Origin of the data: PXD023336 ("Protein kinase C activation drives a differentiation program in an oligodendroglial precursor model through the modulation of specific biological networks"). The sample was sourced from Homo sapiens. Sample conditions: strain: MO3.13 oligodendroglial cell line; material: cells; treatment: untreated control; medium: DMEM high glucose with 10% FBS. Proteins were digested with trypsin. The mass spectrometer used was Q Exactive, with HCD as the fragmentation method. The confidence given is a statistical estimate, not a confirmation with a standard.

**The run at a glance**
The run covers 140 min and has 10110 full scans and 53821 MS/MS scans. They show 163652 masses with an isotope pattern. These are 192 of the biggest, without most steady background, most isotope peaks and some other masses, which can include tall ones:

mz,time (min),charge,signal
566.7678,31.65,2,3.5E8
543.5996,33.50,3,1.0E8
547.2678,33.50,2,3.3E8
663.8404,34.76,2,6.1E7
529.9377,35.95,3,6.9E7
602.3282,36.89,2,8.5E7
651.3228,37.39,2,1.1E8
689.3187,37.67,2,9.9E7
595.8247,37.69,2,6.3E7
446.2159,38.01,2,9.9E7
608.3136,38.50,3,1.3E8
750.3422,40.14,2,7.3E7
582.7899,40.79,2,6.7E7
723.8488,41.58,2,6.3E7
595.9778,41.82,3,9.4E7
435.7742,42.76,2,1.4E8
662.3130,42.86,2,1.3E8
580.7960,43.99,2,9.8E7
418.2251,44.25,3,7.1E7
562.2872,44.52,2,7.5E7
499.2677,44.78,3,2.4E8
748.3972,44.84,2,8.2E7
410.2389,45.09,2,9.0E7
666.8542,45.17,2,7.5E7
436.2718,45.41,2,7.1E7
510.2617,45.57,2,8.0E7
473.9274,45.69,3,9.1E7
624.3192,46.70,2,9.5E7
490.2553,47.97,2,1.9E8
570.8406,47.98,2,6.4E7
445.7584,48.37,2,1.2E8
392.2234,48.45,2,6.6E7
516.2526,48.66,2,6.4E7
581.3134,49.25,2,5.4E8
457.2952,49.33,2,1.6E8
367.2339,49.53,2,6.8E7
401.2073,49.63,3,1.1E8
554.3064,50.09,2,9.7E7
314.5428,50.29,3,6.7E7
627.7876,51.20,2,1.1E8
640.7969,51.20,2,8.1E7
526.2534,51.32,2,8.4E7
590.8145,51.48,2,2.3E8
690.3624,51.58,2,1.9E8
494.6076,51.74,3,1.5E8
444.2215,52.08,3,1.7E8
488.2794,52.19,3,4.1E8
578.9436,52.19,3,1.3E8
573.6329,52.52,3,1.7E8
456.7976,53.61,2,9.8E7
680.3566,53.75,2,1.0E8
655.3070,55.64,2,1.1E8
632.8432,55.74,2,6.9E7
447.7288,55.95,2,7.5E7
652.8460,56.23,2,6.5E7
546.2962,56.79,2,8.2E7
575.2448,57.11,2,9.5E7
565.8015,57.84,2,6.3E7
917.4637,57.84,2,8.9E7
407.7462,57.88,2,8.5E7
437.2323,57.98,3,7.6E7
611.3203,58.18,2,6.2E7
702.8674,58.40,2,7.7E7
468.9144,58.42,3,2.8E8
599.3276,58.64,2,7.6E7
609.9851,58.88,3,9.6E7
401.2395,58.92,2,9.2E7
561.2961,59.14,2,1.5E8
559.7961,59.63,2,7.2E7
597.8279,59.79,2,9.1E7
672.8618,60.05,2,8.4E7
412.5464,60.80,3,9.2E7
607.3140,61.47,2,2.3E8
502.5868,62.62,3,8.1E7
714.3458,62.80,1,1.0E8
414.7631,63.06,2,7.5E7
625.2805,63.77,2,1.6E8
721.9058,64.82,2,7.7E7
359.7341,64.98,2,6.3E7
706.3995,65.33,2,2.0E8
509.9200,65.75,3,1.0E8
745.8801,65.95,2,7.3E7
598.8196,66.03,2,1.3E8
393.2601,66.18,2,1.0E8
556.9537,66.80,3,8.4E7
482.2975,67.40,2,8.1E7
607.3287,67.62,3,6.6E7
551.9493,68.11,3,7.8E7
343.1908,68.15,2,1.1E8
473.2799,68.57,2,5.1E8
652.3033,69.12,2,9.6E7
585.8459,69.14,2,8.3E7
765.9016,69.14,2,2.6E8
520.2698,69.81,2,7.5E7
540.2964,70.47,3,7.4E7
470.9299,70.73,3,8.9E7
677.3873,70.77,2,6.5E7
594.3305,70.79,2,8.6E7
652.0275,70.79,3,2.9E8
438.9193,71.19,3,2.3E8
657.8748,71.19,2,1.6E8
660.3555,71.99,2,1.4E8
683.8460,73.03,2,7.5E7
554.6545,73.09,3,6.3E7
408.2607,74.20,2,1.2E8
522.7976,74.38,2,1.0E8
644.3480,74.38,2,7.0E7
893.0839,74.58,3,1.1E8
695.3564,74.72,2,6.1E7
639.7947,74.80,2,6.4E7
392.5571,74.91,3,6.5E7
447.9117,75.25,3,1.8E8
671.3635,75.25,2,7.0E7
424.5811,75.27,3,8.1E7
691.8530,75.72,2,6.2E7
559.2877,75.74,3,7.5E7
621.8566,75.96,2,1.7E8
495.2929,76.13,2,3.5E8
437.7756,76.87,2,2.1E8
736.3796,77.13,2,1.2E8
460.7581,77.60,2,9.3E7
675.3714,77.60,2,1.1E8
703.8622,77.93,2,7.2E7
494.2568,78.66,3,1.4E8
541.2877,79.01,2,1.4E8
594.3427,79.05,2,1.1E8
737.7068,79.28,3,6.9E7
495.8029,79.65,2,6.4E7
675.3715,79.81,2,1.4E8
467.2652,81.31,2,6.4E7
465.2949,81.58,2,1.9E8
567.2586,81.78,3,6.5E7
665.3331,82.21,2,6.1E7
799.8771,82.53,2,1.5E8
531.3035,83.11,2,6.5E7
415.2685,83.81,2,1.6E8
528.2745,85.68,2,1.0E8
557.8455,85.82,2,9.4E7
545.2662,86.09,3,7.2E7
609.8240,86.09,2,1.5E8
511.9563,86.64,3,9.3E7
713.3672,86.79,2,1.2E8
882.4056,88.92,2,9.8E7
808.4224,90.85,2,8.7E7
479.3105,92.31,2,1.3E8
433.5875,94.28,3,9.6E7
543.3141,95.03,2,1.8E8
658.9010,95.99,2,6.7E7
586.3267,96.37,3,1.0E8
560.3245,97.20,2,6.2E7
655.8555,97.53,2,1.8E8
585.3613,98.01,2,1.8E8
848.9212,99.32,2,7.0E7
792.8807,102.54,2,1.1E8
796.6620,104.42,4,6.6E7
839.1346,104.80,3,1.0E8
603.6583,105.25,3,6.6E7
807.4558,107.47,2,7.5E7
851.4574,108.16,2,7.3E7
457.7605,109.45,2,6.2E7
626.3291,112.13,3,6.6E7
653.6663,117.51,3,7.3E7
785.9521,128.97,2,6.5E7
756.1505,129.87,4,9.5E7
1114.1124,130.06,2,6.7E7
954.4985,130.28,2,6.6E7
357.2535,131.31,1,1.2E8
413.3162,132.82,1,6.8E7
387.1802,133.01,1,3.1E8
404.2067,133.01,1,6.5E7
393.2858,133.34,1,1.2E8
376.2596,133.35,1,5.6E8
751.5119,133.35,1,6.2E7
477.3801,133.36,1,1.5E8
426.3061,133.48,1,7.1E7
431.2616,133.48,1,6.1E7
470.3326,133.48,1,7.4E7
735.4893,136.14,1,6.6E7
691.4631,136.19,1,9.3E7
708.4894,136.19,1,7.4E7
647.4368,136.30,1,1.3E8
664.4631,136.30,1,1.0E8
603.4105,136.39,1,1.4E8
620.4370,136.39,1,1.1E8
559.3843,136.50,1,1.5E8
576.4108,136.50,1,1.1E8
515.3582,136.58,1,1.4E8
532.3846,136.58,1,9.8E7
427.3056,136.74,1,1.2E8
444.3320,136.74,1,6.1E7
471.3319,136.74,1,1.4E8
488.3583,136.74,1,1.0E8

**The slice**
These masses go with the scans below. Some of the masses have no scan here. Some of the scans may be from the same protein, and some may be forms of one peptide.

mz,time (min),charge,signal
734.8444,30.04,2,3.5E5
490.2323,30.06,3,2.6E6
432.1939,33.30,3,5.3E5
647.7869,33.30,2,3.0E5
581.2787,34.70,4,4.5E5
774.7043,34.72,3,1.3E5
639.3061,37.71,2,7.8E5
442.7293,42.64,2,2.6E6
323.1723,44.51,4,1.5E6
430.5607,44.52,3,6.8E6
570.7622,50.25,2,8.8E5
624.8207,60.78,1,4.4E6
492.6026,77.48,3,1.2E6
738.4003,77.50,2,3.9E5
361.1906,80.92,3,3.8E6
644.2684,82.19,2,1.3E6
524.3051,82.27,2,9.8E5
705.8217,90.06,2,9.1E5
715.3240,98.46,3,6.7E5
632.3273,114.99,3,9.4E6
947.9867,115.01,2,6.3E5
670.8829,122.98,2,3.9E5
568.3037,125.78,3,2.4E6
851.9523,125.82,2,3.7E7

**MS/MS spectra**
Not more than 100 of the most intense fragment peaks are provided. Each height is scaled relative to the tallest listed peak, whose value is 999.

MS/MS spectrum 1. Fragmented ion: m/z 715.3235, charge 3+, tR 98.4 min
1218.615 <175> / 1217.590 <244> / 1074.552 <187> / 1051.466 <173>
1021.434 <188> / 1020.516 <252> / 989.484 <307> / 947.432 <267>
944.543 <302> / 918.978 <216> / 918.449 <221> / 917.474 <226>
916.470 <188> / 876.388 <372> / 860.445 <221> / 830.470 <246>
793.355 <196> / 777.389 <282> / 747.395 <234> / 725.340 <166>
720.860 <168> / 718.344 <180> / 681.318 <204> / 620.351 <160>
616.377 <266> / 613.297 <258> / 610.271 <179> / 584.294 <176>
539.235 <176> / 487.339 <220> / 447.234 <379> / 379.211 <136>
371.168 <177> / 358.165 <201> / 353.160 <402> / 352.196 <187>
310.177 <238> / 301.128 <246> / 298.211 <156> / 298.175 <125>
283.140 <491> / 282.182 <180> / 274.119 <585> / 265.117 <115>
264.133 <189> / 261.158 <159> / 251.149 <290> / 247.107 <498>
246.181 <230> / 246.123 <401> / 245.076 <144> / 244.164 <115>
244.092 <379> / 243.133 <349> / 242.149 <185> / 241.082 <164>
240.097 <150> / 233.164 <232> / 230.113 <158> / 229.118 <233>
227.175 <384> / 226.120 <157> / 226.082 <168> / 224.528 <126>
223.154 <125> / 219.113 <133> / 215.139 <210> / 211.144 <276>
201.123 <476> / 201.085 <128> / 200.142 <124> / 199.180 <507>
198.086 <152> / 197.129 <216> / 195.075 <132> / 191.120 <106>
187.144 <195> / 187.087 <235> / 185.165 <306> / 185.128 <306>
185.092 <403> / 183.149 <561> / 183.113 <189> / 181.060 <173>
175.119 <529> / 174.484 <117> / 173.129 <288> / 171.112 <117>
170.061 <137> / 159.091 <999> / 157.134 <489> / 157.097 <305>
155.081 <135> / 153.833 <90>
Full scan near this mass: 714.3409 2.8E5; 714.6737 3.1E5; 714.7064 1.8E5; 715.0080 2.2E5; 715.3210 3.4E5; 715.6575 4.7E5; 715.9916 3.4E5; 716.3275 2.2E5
Peak labels: 159.091 = imm. W | 447.234 = y3 | 876.388 = y6 | 947.432 = y7 | 310.177 = y2 | 584.294 = y4 | 241.082 = b2
Candidate: (pyro)-QEVPSWLENMAYEHHYK [0.45]
From: ATP-dependent RNA helicase DDX3X (DDX3X, O00571) (or a close relative), if the peptide is right

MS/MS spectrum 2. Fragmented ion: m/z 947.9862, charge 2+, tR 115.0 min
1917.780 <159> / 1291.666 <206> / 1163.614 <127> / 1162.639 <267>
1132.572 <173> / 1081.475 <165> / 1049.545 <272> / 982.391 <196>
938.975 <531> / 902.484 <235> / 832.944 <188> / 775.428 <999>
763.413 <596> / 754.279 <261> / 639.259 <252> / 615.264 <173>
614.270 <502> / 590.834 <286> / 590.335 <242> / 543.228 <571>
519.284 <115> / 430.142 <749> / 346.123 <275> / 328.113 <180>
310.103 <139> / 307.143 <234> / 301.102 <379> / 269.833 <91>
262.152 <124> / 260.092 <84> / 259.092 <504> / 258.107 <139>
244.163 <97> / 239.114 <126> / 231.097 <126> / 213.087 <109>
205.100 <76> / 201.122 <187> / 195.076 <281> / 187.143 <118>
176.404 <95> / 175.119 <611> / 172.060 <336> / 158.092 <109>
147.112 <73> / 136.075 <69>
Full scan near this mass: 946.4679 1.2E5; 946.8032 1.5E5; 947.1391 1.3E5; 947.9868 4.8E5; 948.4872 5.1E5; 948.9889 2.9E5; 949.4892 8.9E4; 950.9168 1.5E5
Peak labels: 775.428 = y13^2+ | 175.119 = y1 | 763.413 = y7 | 938.975 = parent-H2O^2+ | 590.834 = y10^2+ iso1 | 346.123 = b3 | 1049.545 = y9-NH3 | 1162.639 = y10-NH3 | 590.335 = y10^2+ | 902.484 = y8-NH3 | 1291.666 = y11-NH3 | 832.944 = y14^2+ | 201.122 = int(SI) | 328.113 = b3-H2O | 1132.572 = b9 | 258.107 = int(QE) | 231.097 = b2 | 262.152 = y2 | 519.284 = y5 | 213.087 = b2-H2O | 158.092 = y1-NH3
Candidate: ETDLQELFRPFGSISR [0.90]
From: Eukaryotic translation initiation factor 3 subunit G (EIF3G, O75821)

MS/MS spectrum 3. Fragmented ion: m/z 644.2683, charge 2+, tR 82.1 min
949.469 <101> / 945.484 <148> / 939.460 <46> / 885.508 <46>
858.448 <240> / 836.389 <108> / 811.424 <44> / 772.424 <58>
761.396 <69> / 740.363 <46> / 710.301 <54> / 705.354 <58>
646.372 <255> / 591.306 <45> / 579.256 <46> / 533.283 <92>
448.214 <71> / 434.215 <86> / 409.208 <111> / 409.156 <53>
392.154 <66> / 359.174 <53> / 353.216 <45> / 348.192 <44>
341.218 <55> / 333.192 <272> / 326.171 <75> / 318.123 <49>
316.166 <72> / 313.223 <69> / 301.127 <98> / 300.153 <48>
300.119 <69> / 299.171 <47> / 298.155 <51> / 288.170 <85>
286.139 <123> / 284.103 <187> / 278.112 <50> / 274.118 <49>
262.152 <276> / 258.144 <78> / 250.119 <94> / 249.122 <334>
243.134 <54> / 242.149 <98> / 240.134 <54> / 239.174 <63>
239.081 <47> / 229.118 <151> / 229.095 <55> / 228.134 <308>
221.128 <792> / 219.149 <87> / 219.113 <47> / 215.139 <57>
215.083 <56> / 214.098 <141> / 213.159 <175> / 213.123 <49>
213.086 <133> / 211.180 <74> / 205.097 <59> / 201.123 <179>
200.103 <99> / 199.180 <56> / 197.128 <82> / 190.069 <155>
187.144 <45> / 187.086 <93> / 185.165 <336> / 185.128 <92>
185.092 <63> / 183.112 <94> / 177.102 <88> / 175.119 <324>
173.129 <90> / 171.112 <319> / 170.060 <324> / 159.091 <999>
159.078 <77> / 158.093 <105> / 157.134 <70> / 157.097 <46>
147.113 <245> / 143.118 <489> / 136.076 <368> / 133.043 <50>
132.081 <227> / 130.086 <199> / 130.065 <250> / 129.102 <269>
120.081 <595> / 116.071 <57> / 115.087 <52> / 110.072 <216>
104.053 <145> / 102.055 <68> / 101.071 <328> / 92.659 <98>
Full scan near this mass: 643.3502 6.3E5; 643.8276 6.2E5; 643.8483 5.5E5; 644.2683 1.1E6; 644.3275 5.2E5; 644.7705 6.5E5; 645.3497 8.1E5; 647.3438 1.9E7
Peak labels: 159.091 = imm. W | 136.076 = imm. Y | 333.192 = y2 | 129.102 = y1-H2O | 147.113 = y1 | 130.086 = y1-NH3 | 284.103 = b2-NH3 | 104.053 = imm. M | 301.127 = b2 | 316.166 = y2-NH3 | 448.214 = y3 | 710.301 = y5 | 579.256 = y4
Candidate: WNNYMMDWK [0.99]
From: Cholinesterase (BCHE, P06276)

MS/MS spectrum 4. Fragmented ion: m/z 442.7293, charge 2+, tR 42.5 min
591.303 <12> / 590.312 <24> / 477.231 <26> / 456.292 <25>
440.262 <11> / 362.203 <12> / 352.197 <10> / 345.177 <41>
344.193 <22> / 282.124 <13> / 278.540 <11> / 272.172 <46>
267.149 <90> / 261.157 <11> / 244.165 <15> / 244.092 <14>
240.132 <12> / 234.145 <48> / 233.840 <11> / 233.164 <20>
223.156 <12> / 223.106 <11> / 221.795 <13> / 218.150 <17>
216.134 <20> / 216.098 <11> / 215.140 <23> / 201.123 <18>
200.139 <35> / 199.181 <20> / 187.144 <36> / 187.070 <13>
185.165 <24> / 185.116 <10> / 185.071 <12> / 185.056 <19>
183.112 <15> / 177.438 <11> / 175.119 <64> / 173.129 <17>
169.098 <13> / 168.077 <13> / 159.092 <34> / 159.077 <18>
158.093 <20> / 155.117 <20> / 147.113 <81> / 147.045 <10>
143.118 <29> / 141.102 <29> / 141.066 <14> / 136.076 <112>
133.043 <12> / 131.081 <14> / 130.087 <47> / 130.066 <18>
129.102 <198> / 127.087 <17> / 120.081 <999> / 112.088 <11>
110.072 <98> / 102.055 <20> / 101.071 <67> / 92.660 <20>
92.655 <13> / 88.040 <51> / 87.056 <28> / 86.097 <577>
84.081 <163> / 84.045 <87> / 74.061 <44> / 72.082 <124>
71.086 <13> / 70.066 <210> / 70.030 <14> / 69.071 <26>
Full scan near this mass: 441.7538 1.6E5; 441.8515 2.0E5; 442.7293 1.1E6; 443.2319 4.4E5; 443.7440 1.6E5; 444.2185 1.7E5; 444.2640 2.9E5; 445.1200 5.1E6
Peak labels: 120.081 = imm. F | 86.097 = imm. L/I | 129.102 = y1-H2O | 84.081 = imm. K-NH3 | 267.149 = a2 | 84.045 = imm. Q-NH3 | 147.113 = y1 | 101.071 = imm. Q | 88.040 = imm. D | 234.145 = y2 | 130.087 = y1-NH3 | 345.177 = y3-NH3 | 477.231 = y4 | 590.312 = y5 | 344.193 = y3-H2O | 216.134 = y2-H2O | 244.092 = int(DQ) | 362.203 = y3 | 216.098 = int(QS)
Candidate: FFIDQSK [0.98]
From: Heat shock protein 75 kDa, mitochondrial (TRAP1, Q12931)

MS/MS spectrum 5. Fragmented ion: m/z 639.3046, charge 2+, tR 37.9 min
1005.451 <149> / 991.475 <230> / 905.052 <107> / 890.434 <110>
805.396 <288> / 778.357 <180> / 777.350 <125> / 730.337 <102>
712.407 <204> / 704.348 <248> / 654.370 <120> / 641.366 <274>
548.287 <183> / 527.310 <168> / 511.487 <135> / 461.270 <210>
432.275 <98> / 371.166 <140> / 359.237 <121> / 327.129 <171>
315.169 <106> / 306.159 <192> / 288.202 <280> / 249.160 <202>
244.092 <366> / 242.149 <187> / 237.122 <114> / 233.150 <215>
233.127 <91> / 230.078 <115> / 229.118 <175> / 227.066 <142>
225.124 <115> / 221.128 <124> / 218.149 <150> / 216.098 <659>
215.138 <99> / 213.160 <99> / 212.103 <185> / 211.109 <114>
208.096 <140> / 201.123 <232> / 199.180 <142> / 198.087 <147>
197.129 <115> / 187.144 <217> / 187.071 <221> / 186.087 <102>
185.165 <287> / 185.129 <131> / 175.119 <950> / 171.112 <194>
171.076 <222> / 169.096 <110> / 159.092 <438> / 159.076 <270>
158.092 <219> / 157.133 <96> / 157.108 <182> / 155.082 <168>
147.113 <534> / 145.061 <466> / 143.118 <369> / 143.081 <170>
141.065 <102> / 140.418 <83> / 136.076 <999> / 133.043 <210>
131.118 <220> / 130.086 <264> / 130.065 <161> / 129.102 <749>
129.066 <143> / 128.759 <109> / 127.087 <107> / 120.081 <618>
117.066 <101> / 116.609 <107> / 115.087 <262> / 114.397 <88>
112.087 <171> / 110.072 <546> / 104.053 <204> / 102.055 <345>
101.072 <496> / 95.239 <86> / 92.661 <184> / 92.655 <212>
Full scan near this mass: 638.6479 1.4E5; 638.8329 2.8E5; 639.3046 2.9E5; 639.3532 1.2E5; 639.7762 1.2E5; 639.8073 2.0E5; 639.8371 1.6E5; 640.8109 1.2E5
Peak labels: 175.119 = y1 | 216.098 = b3 | 101.072 = imm. Q | 145.061 = b2 | 159.092 = imm. W | 805.396 = y6 | 288.202 = y2 | 704.348 = y5 | 991.475 = y7 | 158.092 = y1-NH3 | 133.043 = imm. C(cam) | 157.108 = y1-H2O | 112.087 = imm. R-NH3 | 198.087 = b3-H2O | 117.066 = a2
Candidate: SGAAWTC(cam)QQLR [0.99]
From: Large ribosomal subunit protein uL29m (MRPL47, Q9HD33)

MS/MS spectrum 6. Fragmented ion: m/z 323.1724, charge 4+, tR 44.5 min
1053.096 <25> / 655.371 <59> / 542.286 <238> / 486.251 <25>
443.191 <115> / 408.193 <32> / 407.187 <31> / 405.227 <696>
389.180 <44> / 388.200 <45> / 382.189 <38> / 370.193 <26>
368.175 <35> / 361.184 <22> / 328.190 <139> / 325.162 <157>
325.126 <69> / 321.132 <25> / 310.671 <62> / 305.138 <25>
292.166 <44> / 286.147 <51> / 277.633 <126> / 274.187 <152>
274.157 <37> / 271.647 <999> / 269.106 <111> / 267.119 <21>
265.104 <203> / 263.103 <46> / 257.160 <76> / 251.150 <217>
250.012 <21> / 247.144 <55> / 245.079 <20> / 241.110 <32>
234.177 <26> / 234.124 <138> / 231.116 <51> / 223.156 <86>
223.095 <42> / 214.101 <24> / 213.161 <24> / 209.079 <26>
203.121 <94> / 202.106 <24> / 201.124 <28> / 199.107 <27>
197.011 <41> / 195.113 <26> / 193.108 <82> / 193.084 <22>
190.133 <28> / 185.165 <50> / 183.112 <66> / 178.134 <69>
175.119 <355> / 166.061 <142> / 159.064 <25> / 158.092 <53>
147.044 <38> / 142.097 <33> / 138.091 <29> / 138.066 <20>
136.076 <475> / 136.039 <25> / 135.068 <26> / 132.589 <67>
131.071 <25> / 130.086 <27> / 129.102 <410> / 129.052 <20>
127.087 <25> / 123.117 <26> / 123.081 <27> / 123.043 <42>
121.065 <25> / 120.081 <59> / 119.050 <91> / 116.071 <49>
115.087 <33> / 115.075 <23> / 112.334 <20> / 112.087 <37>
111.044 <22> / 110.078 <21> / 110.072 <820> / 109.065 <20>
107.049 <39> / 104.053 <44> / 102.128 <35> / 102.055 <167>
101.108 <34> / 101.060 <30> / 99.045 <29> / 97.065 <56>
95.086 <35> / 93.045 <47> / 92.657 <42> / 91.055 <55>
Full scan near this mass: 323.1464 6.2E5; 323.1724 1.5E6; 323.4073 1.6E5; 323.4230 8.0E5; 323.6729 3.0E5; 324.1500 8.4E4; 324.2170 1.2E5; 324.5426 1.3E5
Peak labels: 271.647 = y4^2+ | 110.072 = imm. H | 405.227 = y3 | 136.076 = imm. Y | 175.119 = y1 | 542.286 = y4 | 251.150 = int(LH) | 102.055 = imm. E | 274.187 = y2 | 328.190 = y5^2+ | 269.106 = int(HM) | 203.121 = int(MV-CO) | 223.156 = int(LH-CO) | 257.160 = y2-NH3 | 655.371 = y5 | 158.092 = y1-NH3 | 231.116 = int(MV) | 185.165 = int(VL-CO) | 388.200 = y3-NH3 | 292.166 = b2 | 104.053 = imm. M | 389.180 = b3-H2O | 382.189 = int(LHM) | 274.157 = b2-H2O | 112.087 = imm. R-NH3 | 368.175 = int(HMV) | 101.108 = a1 | 241.110 = int(HM-CO) | 213.161 = int(VL) | 245.079 = int(DE)
Candidate: KYDEVLHMVR [0.99]
From: Coatomer subunit alpha (COPA, P53621)

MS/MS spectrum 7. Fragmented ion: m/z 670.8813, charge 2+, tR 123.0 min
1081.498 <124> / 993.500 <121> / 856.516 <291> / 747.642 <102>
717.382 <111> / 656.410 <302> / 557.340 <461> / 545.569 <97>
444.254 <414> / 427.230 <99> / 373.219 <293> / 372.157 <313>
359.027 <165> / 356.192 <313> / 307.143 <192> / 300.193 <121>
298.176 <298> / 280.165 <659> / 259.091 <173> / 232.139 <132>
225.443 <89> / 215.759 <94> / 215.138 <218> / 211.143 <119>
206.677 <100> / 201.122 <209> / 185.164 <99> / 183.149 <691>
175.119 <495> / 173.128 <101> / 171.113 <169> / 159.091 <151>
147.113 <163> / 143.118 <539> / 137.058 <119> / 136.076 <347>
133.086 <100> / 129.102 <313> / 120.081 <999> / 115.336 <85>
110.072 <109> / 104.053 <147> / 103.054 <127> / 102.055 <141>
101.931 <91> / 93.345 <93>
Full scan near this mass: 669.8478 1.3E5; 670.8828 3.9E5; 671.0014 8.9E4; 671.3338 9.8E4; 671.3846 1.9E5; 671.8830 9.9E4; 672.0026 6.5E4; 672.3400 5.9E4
Peak labels: 280.165 = int(PIS-H2O) | 175.119 = y1 | 557.340 = y5 | 444.254 = y4 | 136.076 = imm. Y | 356.192 = y3-NH3 | 372.157 = b3 | 656.410 = y6 | 298.176 = int(PIS) | 373.219 = y3 | 856.516 = y8 | 300.193 = int(SLV) | 427.230 = y4-NH3
Candidate: (pyro)-QYPISLVLAPTR [0.99]
From: ATP-dependent RNA helicase DDX3X (DDX3X, O00571) (or a close relative)

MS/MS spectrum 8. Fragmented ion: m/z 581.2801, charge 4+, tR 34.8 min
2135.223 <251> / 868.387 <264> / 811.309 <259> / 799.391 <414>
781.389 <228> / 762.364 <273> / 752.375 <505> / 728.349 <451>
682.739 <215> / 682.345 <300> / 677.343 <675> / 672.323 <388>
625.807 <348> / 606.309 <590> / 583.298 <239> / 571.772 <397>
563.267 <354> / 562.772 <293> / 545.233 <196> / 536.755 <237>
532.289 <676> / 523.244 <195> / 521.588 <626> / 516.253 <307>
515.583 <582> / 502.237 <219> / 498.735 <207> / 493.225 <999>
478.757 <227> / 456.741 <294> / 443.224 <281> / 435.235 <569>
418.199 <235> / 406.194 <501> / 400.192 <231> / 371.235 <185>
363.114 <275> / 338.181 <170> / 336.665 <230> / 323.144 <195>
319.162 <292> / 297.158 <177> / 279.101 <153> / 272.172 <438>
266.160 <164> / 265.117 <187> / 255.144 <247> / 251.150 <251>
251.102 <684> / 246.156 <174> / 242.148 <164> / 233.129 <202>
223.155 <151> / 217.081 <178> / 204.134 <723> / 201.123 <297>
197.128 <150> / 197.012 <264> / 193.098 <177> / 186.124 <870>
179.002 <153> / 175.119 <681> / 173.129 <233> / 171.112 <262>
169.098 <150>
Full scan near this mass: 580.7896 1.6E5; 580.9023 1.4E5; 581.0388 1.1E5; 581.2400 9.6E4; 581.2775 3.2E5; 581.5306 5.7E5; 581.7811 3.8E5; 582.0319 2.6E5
Peak labels: 493.225 = y5 | 186.124 = y2-H2O | 204.134 = y2 | 677.343 = y7 | 606.309 = y6 | 406.194 = y4 | 571.772 = b12^2+ | 562.772 = b12-H2O^2+ | 319.162 = y3 | 443.224 = b5 | 363.114 = int(C(cam)MA)
Candidate: GAEGKPPGHSSHVLC(cam)MAISSDGK [0.90]
From: U3 small nucleolar RNA-interacting protein 2 (RRP9, O43818)

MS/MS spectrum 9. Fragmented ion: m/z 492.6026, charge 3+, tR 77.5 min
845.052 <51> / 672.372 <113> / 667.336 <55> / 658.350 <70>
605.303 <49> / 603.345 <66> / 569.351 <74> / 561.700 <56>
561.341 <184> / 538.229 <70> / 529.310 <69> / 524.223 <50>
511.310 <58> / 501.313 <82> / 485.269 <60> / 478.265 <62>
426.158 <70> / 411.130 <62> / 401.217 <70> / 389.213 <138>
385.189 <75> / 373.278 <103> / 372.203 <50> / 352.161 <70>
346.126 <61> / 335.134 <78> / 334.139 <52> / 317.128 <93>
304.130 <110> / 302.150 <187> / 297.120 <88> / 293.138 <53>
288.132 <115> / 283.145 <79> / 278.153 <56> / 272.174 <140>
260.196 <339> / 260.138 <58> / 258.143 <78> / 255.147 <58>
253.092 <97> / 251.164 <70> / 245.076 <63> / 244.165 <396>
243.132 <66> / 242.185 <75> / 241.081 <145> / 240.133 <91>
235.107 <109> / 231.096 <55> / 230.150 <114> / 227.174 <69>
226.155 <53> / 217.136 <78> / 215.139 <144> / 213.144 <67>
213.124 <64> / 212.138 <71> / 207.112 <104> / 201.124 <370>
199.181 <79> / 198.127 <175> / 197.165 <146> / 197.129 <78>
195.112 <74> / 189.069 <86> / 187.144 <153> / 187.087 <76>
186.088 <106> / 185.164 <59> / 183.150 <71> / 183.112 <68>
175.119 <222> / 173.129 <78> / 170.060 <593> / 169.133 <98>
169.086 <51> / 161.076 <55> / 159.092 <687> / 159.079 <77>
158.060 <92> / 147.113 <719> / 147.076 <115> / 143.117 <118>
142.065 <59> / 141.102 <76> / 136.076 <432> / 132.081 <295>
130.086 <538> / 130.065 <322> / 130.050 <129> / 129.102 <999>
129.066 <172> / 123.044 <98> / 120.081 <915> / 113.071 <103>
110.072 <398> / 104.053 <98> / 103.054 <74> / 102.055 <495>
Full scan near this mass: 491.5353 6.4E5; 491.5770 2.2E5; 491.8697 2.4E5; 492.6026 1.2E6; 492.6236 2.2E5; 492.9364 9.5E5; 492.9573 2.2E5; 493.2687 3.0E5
Peak labels: 129.102 = y1-H2O | 147.113 = y1 | 159.092 = imm. W | 130.086 = y1-NH3 | 102.055 = imm. E | 260.196 = y2 | 302.150 = int(GMI) | 561.341 = y5 | 187.144 = y3^2+ | 230.150 = b2 | 672.372 = y6-NH3 | 373.278 = y3 | 104.053 = imm. M | 317.128 = int(QGM) | 501.313 = a4 | 242.185 = y2-H2O | 212.138 = b2-H2O | 401.217 = y7-NH3^2+ | 658.350 = b5 | 529.310 = b4 | 213.124 = b2-NH3 | 511.310 = b4-H2O
Candidate: KTWLEEQGMILK [0.99]
From: DNA ligase 1 (LIG1, P18858)

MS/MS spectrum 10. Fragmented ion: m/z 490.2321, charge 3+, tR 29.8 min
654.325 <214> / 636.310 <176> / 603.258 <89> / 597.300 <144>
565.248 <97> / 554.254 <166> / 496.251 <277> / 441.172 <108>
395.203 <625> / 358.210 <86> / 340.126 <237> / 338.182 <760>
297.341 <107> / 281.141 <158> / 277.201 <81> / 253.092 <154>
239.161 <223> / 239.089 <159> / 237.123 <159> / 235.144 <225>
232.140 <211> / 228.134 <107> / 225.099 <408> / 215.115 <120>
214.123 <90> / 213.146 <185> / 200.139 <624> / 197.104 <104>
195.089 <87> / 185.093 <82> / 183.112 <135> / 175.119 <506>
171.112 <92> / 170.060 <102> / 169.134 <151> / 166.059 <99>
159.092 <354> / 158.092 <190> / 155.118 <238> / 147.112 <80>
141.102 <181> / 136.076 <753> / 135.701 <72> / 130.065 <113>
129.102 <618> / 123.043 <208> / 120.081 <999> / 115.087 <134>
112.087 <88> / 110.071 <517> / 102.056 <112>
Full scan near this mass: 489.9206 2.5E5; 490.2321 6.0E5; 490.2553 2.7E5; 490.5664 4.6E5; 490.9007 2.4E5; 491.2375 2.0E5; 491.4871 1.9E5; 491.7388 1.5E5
Peak labels: 120.081 = imm. F | 338.182 = int(ISH) | 136.076 = imm. Y | 395.203 = y3 | 200.139 = a2 | 110.071 = imm. H | 175.119 = y1 | 225.099 = int(SH) | 496.251 = y4 | 340.126 = int(SHD) | 654.325 = y6 | 232.140 = y2 | 158.092 = y1-NH3 | 636.310 = y6-H2O | 253.092 = int(HD) | 597.300 = y5 | 215.115 = y2-NH3 | 441.172 = int(SHDT) | 228.134 = b2 | 197.104 = int(SH-CO) | 112.087 = imm. R-NH3
Candidate: NISHDTFGTTYGR [0.99]
From: Ribosome production factor 2 homolog (RPF2, Q9H7B2)

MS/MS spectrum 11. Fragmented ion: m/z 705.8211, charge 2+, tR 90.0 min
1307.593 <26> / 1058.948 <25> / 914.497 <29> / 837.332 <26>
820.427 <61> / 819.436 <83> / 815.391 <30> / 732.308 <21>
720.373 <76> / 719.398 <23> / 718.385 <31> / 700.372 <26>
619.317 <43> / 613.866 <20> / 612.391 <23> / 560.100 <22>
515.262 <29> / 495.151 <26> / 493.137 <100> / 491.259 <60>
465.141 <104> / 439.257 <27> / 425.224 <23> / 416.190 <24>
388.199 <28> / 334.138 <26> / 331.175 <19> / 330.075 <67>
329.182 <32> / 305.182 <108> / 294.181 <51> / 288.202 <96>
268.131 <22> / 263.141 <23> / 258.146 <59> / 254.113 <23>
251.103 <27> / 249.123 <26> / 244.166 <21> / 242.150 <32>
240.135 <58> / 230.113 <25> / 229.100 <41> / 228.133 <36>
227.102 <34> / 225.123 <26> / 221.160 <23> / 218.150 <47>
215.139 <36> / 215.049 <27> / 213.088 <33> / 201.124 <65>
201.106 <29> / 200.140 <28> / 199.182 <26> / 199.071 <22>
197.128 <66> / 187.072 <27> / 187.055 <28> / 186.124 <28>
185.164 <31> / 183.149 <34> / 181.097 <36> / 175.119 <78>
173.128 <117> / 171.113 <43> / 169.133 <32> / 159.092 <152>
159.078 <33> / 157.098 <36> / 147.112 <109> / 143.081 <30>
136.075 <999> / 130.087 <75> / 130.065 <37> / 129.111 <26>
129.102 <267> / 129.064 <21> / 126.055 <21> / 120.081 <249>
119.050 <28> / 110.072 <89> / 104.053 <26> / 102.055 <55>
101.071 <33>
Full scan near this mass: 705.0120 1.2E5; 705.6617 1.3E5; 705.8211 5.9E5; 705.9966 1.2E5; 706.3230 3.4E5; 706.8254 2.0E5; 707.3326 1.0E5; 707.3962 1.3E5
Peak labels: 136.075 = imm. Y | 129.102 = y1-H2O | 159.092 = imm. W | 147.112 = y1 | 305.182 = y3 | 465.141 = a4 | 493.137 = b4 | 819.436 = y8 | 720.373 = y7 | 130.087 = y1-NH3 | 330.075 = b3 | 201.124 = y2-NH3 | 491.259 = y4 | 258.146 = int(VTG) | 240.135 = int(VTG-H2O) | 218.150 = y2 | 619.317 = y6 | 101.071 = int(GA-CO) | 159.078 = int(TG) | 329.182 = int(VTGA) | 187.055 = a2 | 200.140 = y2-H2O | 187.072 = int(AD) | 215.049 = b2 | 230.113 = int(TGA) | 416.190 = int(TGAW) | 129.064 = int(GA)
Candidate: C(pyrocam)ADYVVTGAWSAK [0.75]
From: Phosphoserine aminotransferase (PSAT1, Q9Y617), if the peptide is right

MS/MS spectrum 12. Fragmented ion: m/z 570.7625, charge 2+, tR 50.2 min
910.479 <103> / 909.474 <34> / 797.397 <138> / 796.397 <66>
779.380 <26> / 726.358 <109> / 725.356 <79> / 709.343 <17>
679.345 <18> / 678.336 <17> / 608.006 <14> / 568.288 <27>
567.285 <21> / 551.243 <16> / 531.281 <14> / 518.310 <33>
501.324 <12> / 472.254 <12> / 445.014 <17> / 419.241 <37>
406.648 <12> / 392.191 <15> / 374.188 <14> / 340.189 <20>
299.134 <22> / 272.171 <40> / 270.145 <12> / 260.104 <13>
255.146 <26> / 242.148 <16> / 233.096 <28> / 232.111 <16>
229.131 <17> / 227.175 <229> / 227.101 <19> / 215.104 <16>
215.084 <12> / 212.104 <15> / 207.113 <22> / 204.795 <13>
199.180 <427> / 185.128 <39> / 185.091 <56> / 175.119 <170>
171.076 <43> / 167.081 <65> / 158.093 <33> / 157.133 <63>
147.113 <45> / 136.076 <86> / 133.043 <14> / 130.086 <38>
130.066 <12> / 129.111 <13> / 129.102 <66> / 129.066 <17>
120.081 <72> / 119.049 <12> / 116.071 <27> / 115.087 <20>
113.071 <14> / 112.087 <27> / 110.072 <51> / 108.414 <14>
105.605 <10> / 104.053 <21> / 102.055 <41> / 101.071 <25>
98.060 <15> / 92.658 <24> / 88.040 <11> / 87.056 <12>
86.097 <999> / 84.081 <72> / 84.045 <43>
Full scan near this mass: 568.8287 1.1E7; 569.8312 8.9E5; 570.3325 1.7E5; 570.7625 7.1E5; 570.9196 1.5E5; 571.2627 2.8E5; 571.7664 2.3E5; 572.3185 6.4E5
Peak labels: 175.119 = y1 | 120.081 = imm. F | 84.045 = imm. E-H2O | 102.055 = a1 | 272.171 = y2 | 419.241 = y3 | 518.310 = y4 | 158.093 = y1-NH3 | 233.096 = a2 | 112.087 = imm. R-NH3 | 779.380 = y6 | 255.146 = y2-NH3 | 104.053 = imm. M | 678.336 = y5 | 133.043 = imm. C(cam)
Candidate: EMTTC(cam)VFPR [0.90]
From: Poly(A)-specific ribonuclease PARN (PARN, O95453)

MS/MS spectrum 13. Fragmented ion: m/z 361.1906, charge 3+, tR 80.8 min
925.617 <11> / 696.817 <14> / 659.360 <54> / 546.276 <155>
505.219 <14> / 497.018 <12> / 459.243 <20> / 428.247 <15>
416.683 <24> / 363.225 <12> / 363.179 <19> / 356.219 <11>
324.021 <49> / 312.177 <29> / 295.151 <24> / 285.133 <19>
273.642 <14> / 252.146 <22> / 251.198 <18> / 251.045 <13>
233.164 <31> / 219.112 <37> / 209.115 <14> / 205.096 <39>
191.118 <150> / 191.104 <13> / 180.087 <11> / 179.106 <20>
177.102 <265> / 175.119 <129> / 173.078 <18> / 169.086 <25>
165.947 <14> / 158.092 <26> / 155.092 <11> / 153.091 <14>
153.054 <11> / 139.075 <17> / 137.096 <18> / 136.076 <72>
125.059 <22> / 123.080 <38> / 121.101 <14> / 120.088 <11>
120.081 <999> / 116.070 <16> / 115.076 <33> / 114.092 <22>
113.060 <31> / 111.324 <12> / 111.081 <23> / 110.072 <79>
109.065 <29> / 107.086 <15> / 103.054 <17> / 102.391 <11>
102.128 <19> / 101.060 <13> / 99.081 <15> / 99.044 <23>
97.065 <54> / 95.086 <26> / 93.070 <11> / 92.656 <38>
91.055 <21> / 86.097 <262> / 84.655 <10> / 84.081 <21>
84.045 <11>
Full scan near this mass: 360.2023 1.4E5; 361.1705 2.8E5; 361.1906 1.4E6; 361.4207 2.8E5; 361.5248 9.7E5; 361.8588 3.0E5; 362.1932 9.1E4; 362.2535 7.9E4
Peak labels: 120.081 = imm. F | 177.102 = a2 | 86.097 = imm. L/I | 546.276 = y4 | 191.118 = int(FA-CO) | 175.119 = y1 | 110.072 = imm. H | 659.360 = y5 | 205.096 = b2 | 219.112 = int(FA) | 312.177 = y2 | 158.092 = y1-NH3 | 295.151 = y2-NH3 | 459.243 = y3 | 285.133 = int(FH) | 273.642 = y4^2+
Candidate: GFAFISFHR [0.99]
From: Eukaryotic translation initiation factor 3 subunit G (EIF3G, O75821)

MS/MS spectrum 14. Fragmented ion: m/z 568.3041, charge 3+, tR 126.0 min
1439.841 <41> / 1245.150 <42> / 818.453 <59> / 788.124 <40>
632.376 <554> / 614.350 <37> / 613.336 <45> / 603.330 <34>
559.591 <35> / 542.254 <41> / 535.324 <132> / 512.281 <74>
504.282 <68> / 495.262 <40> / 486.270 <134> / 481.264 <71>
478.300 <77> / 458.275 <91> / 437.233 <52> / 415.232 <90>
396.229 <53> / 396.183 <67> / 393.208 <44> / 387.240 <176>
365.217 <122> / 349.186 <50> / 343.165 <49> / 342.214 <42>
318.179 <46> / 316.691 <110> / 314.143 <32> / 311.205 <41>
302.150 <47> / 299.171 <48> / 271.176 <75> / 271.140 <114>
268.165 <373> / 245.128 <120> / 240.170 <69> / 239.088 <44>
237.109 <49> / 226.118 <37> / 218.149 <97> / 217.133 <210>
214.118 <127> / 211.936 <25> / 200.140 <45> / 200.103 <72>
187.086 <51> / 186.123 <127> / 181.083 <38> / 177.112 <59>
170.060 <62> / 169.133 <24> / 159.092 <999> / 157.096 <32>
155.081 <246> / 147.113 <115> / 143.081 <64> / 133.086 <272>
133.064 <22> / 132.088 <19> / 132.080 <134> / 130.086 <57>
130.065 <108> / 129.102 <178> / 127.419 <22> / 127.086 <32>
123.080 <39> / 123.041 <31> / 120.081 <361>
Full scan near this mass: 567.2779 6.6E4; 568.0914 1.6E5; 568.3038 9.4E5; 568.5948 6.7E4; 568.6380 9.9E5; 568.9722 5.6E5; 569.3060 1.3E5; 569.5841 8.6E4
Peak labels: 159.092 = imm. W | 632.376 = y6 | 268.165 = y5^2+ | 120.081 = imm. F | 155.081 = int(PG) | 217.133 = int(PF-CO) | 129.102 = y1-H2O | 486.270 = int(PGLFA) | 535.324 = y5 | 214.118 = int(VN) | 186.123 = int(VN-CO) | 365.217 = y3 | 245.128 = int(PF) | 147.113 = y1 | 271.140 = int(GVN) | 316.691 = y6^2+ | 218.149 = y2 | 415.232 = int(PGLF) | 478.300 = y4 | 271.176 = a4 | 512.281 = b6 | 200.103 = b3 | 396.183 = b5-NH3 | 143.081 = b2 | 818.453 = y7 | 130.086 = y1-NH3 | 299.171 = b4 | 318.179 = int(GLF) | 200.140 = y2-H2O | 157.096 = int(GV) | 127.086 = int(PG-CO)
Candidate: AAGVNVEPFWPGLFAK [0.99]
From: Large ribosomal subunit protein P1 (RPLP1, P05386)

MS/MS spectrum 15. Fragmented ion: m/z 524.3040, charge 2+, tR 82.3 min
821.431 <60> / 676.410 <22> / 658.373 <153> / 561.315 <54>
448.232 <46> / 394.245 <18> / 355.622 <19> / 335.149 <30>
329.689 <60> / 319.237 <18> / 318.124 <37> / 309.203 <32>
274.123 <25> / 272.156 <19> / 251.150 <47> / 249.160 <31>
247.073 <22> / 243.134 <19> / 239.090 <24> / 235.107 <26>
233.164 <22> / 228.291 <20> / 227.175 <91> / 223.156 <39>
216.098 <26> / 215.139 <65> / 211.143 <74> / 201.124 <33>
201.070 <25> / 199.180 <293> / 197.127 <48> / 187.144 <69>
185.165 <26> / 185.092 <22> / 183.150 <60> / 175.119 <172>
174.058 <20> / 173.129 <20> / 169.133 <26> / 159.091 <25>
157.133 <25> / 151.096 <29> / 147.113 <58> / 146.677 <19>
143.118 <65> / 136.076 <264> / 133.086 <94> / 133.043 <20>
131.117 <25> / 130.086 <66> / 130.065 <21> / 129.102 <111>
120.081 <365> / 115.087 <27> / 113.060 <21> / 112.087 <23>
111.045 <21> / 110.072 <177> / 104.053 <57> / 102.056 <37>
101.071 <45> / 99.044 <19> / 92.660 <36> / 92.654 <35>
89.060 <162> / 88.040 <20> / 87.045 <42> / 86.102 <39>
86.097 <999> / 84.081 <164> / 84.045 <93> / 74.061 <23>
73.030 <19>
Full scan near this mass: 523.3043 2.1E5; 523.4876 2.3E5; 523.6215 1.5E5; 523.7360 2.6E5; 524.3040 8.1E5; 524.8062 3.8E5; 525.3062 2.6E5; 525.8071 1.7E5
Peak labels: 86.097 = imm. L/I | 199.180 = a2 | 136.076 = imm. Y | 175.119 = y1 | 658.373 = y5 | 227.175 = b2 | 211.143 = int(PL) | 821.431 = y6 | 183.150 = int(PL-CO) | 329.689 = y5^2+ | 561.315 = y4 | 448.232 = y3 | 318.124 = y2-NH3 | 335.149 = y2 | 274.123 = int(LC(cam)) | 112.087 = imm. R-NH3 | 133.043 = imm. C(cam)
Candidate: LIYPLLC(cam)R [0.99]
From: S1 RNA-binding domain-containing protein 1 (SRBD1, Q8N5C6)

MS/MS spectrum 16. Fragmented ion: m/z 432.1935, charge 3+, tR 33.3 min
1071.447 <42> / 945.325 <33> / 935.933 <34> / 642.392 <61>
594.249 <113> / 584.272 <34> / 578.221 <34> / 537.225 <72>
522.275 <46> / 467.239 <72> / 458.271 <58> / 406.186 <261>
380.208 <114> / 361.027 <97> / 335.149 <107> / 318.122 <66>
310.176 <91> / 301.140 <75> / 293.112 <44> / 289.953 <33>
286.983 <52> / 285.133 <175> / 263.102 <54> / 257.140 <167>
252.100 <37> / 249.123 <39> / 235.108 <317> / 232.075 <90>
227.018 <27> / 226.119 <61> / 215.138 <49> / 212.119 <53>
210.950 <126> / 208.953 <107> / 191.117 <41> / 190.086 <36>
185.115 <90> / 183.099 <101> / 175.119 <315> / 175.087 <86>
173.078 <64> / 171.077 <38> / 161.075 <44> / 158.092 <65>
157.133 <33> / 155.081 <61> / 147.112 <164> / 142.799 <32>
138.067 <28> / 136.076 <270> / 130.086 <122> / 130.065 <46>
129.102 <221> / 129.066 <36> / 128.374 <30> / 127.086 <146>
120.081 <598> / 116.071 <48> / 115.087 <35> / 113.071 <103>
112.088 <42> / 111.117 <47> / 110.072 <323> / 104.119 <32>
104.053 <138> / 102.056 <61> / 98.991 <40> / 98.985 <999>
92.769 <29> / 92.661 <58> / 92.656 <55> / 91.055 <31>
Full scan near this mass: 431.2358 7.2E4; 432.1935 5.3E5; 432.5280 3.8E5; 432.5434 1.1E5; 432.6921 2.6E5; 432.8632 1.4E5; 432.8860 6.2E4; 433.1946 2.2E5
Peak labels: 120.081 = imm. F | 110.072 = imm. H | 175.119 = y1 | 406.186 = y3 | 285.133 = b2 | 257.140 = a2 | 104.053 = imm. M | 380.208 = b3-H2O | 594.249 = y5 | 335.149 = y2 | 537.225 = y4 | 467.239 = b4-H2O | 318.122 = y2-NH3 | 158.092 = y1-NH3 | 112.088 = imm. R-NH3
Candidate: HFLSDTGMAC(cam)R [0.99]
From: 5'-nucleotidase domain-containing protein 1 (NT5DC1, Q5TFE4)

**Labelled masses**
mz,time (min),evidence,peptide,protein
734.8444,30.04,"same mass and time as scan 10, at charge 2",NISHDTFGTTYGR,RPF2
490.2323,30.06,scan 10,NISHDTFGTTYGR,RPF2
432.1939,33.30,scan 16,HFLSDTGMAC(cam)R,NT5DC1
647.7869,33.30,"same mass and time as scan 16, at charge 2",HFLSDTGMAC(cam)R,NT5DC1
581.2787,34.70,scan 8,GAEGKPPGHSSHVLC(cam)MAISSDGK,RRP9
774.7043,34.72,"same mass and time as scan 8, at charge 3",GAEGKPPGHSSHVLC(cam)MAISSDGK,RRP9
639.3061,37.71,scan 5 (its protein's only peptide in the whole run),SGAAWTC(cam)QQLR,MRPL47 (rests on one peptide)
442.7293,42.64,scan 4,FFIDQSK,TRAP1
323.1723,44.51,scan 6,KYDEVLHMVR,COPA
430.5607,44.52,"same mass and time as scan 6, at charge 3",KYDEVLHMVR,COPA
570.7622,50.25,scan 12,EMTTC(cam)VFPR,PARN
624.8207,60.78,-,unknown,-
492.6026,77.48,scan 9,KTWLEEQGMILK,LIG1
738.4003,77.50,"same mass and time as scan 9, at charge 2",KTWLEEQGMILK,LIG1
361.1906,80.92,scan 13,GFAFISFHR,EIF3G
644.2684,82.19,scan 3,WNNYMMDWK,BCHE
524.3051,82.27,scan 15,LIYPLLC(cam)R,SRBD1
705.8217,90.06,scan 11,C(pyrocam)ADYVVTGAWSAK (uncertain),"PSAT1, if the peptide is right"
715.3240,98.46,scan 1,(pyro)-QEVPSWLENMAYEHHYK (only a guess),"DDX3X (or a close relative), if the peptide is right"
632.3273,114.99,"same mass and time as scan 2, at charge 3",ETDLQELFRPFGSISR,EIF3G
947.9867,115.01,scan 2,ETDLQELFRPFGSISR,EIF3G
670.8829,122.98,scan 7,(pyro)-QYPISLVLAPTR,DDX3X (or a close relative)
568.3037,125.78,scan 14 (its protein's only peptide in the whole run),AAGVNVEPFWPGLFAK,RPLP1 (rests on one peptide)
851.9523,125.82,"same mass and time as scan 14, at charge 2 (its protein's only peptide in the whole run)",AAGVNVEPFWPGLFAK,RPLP1 (rests on one peptide)

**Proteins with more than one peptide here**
- Scans 2 and 13: 2 peptides of Eukaryotic translation initiation factor 3 subunit G (EIF3G, O75821). These scans cover residues 252-267 and 281-289 of its 320 residues.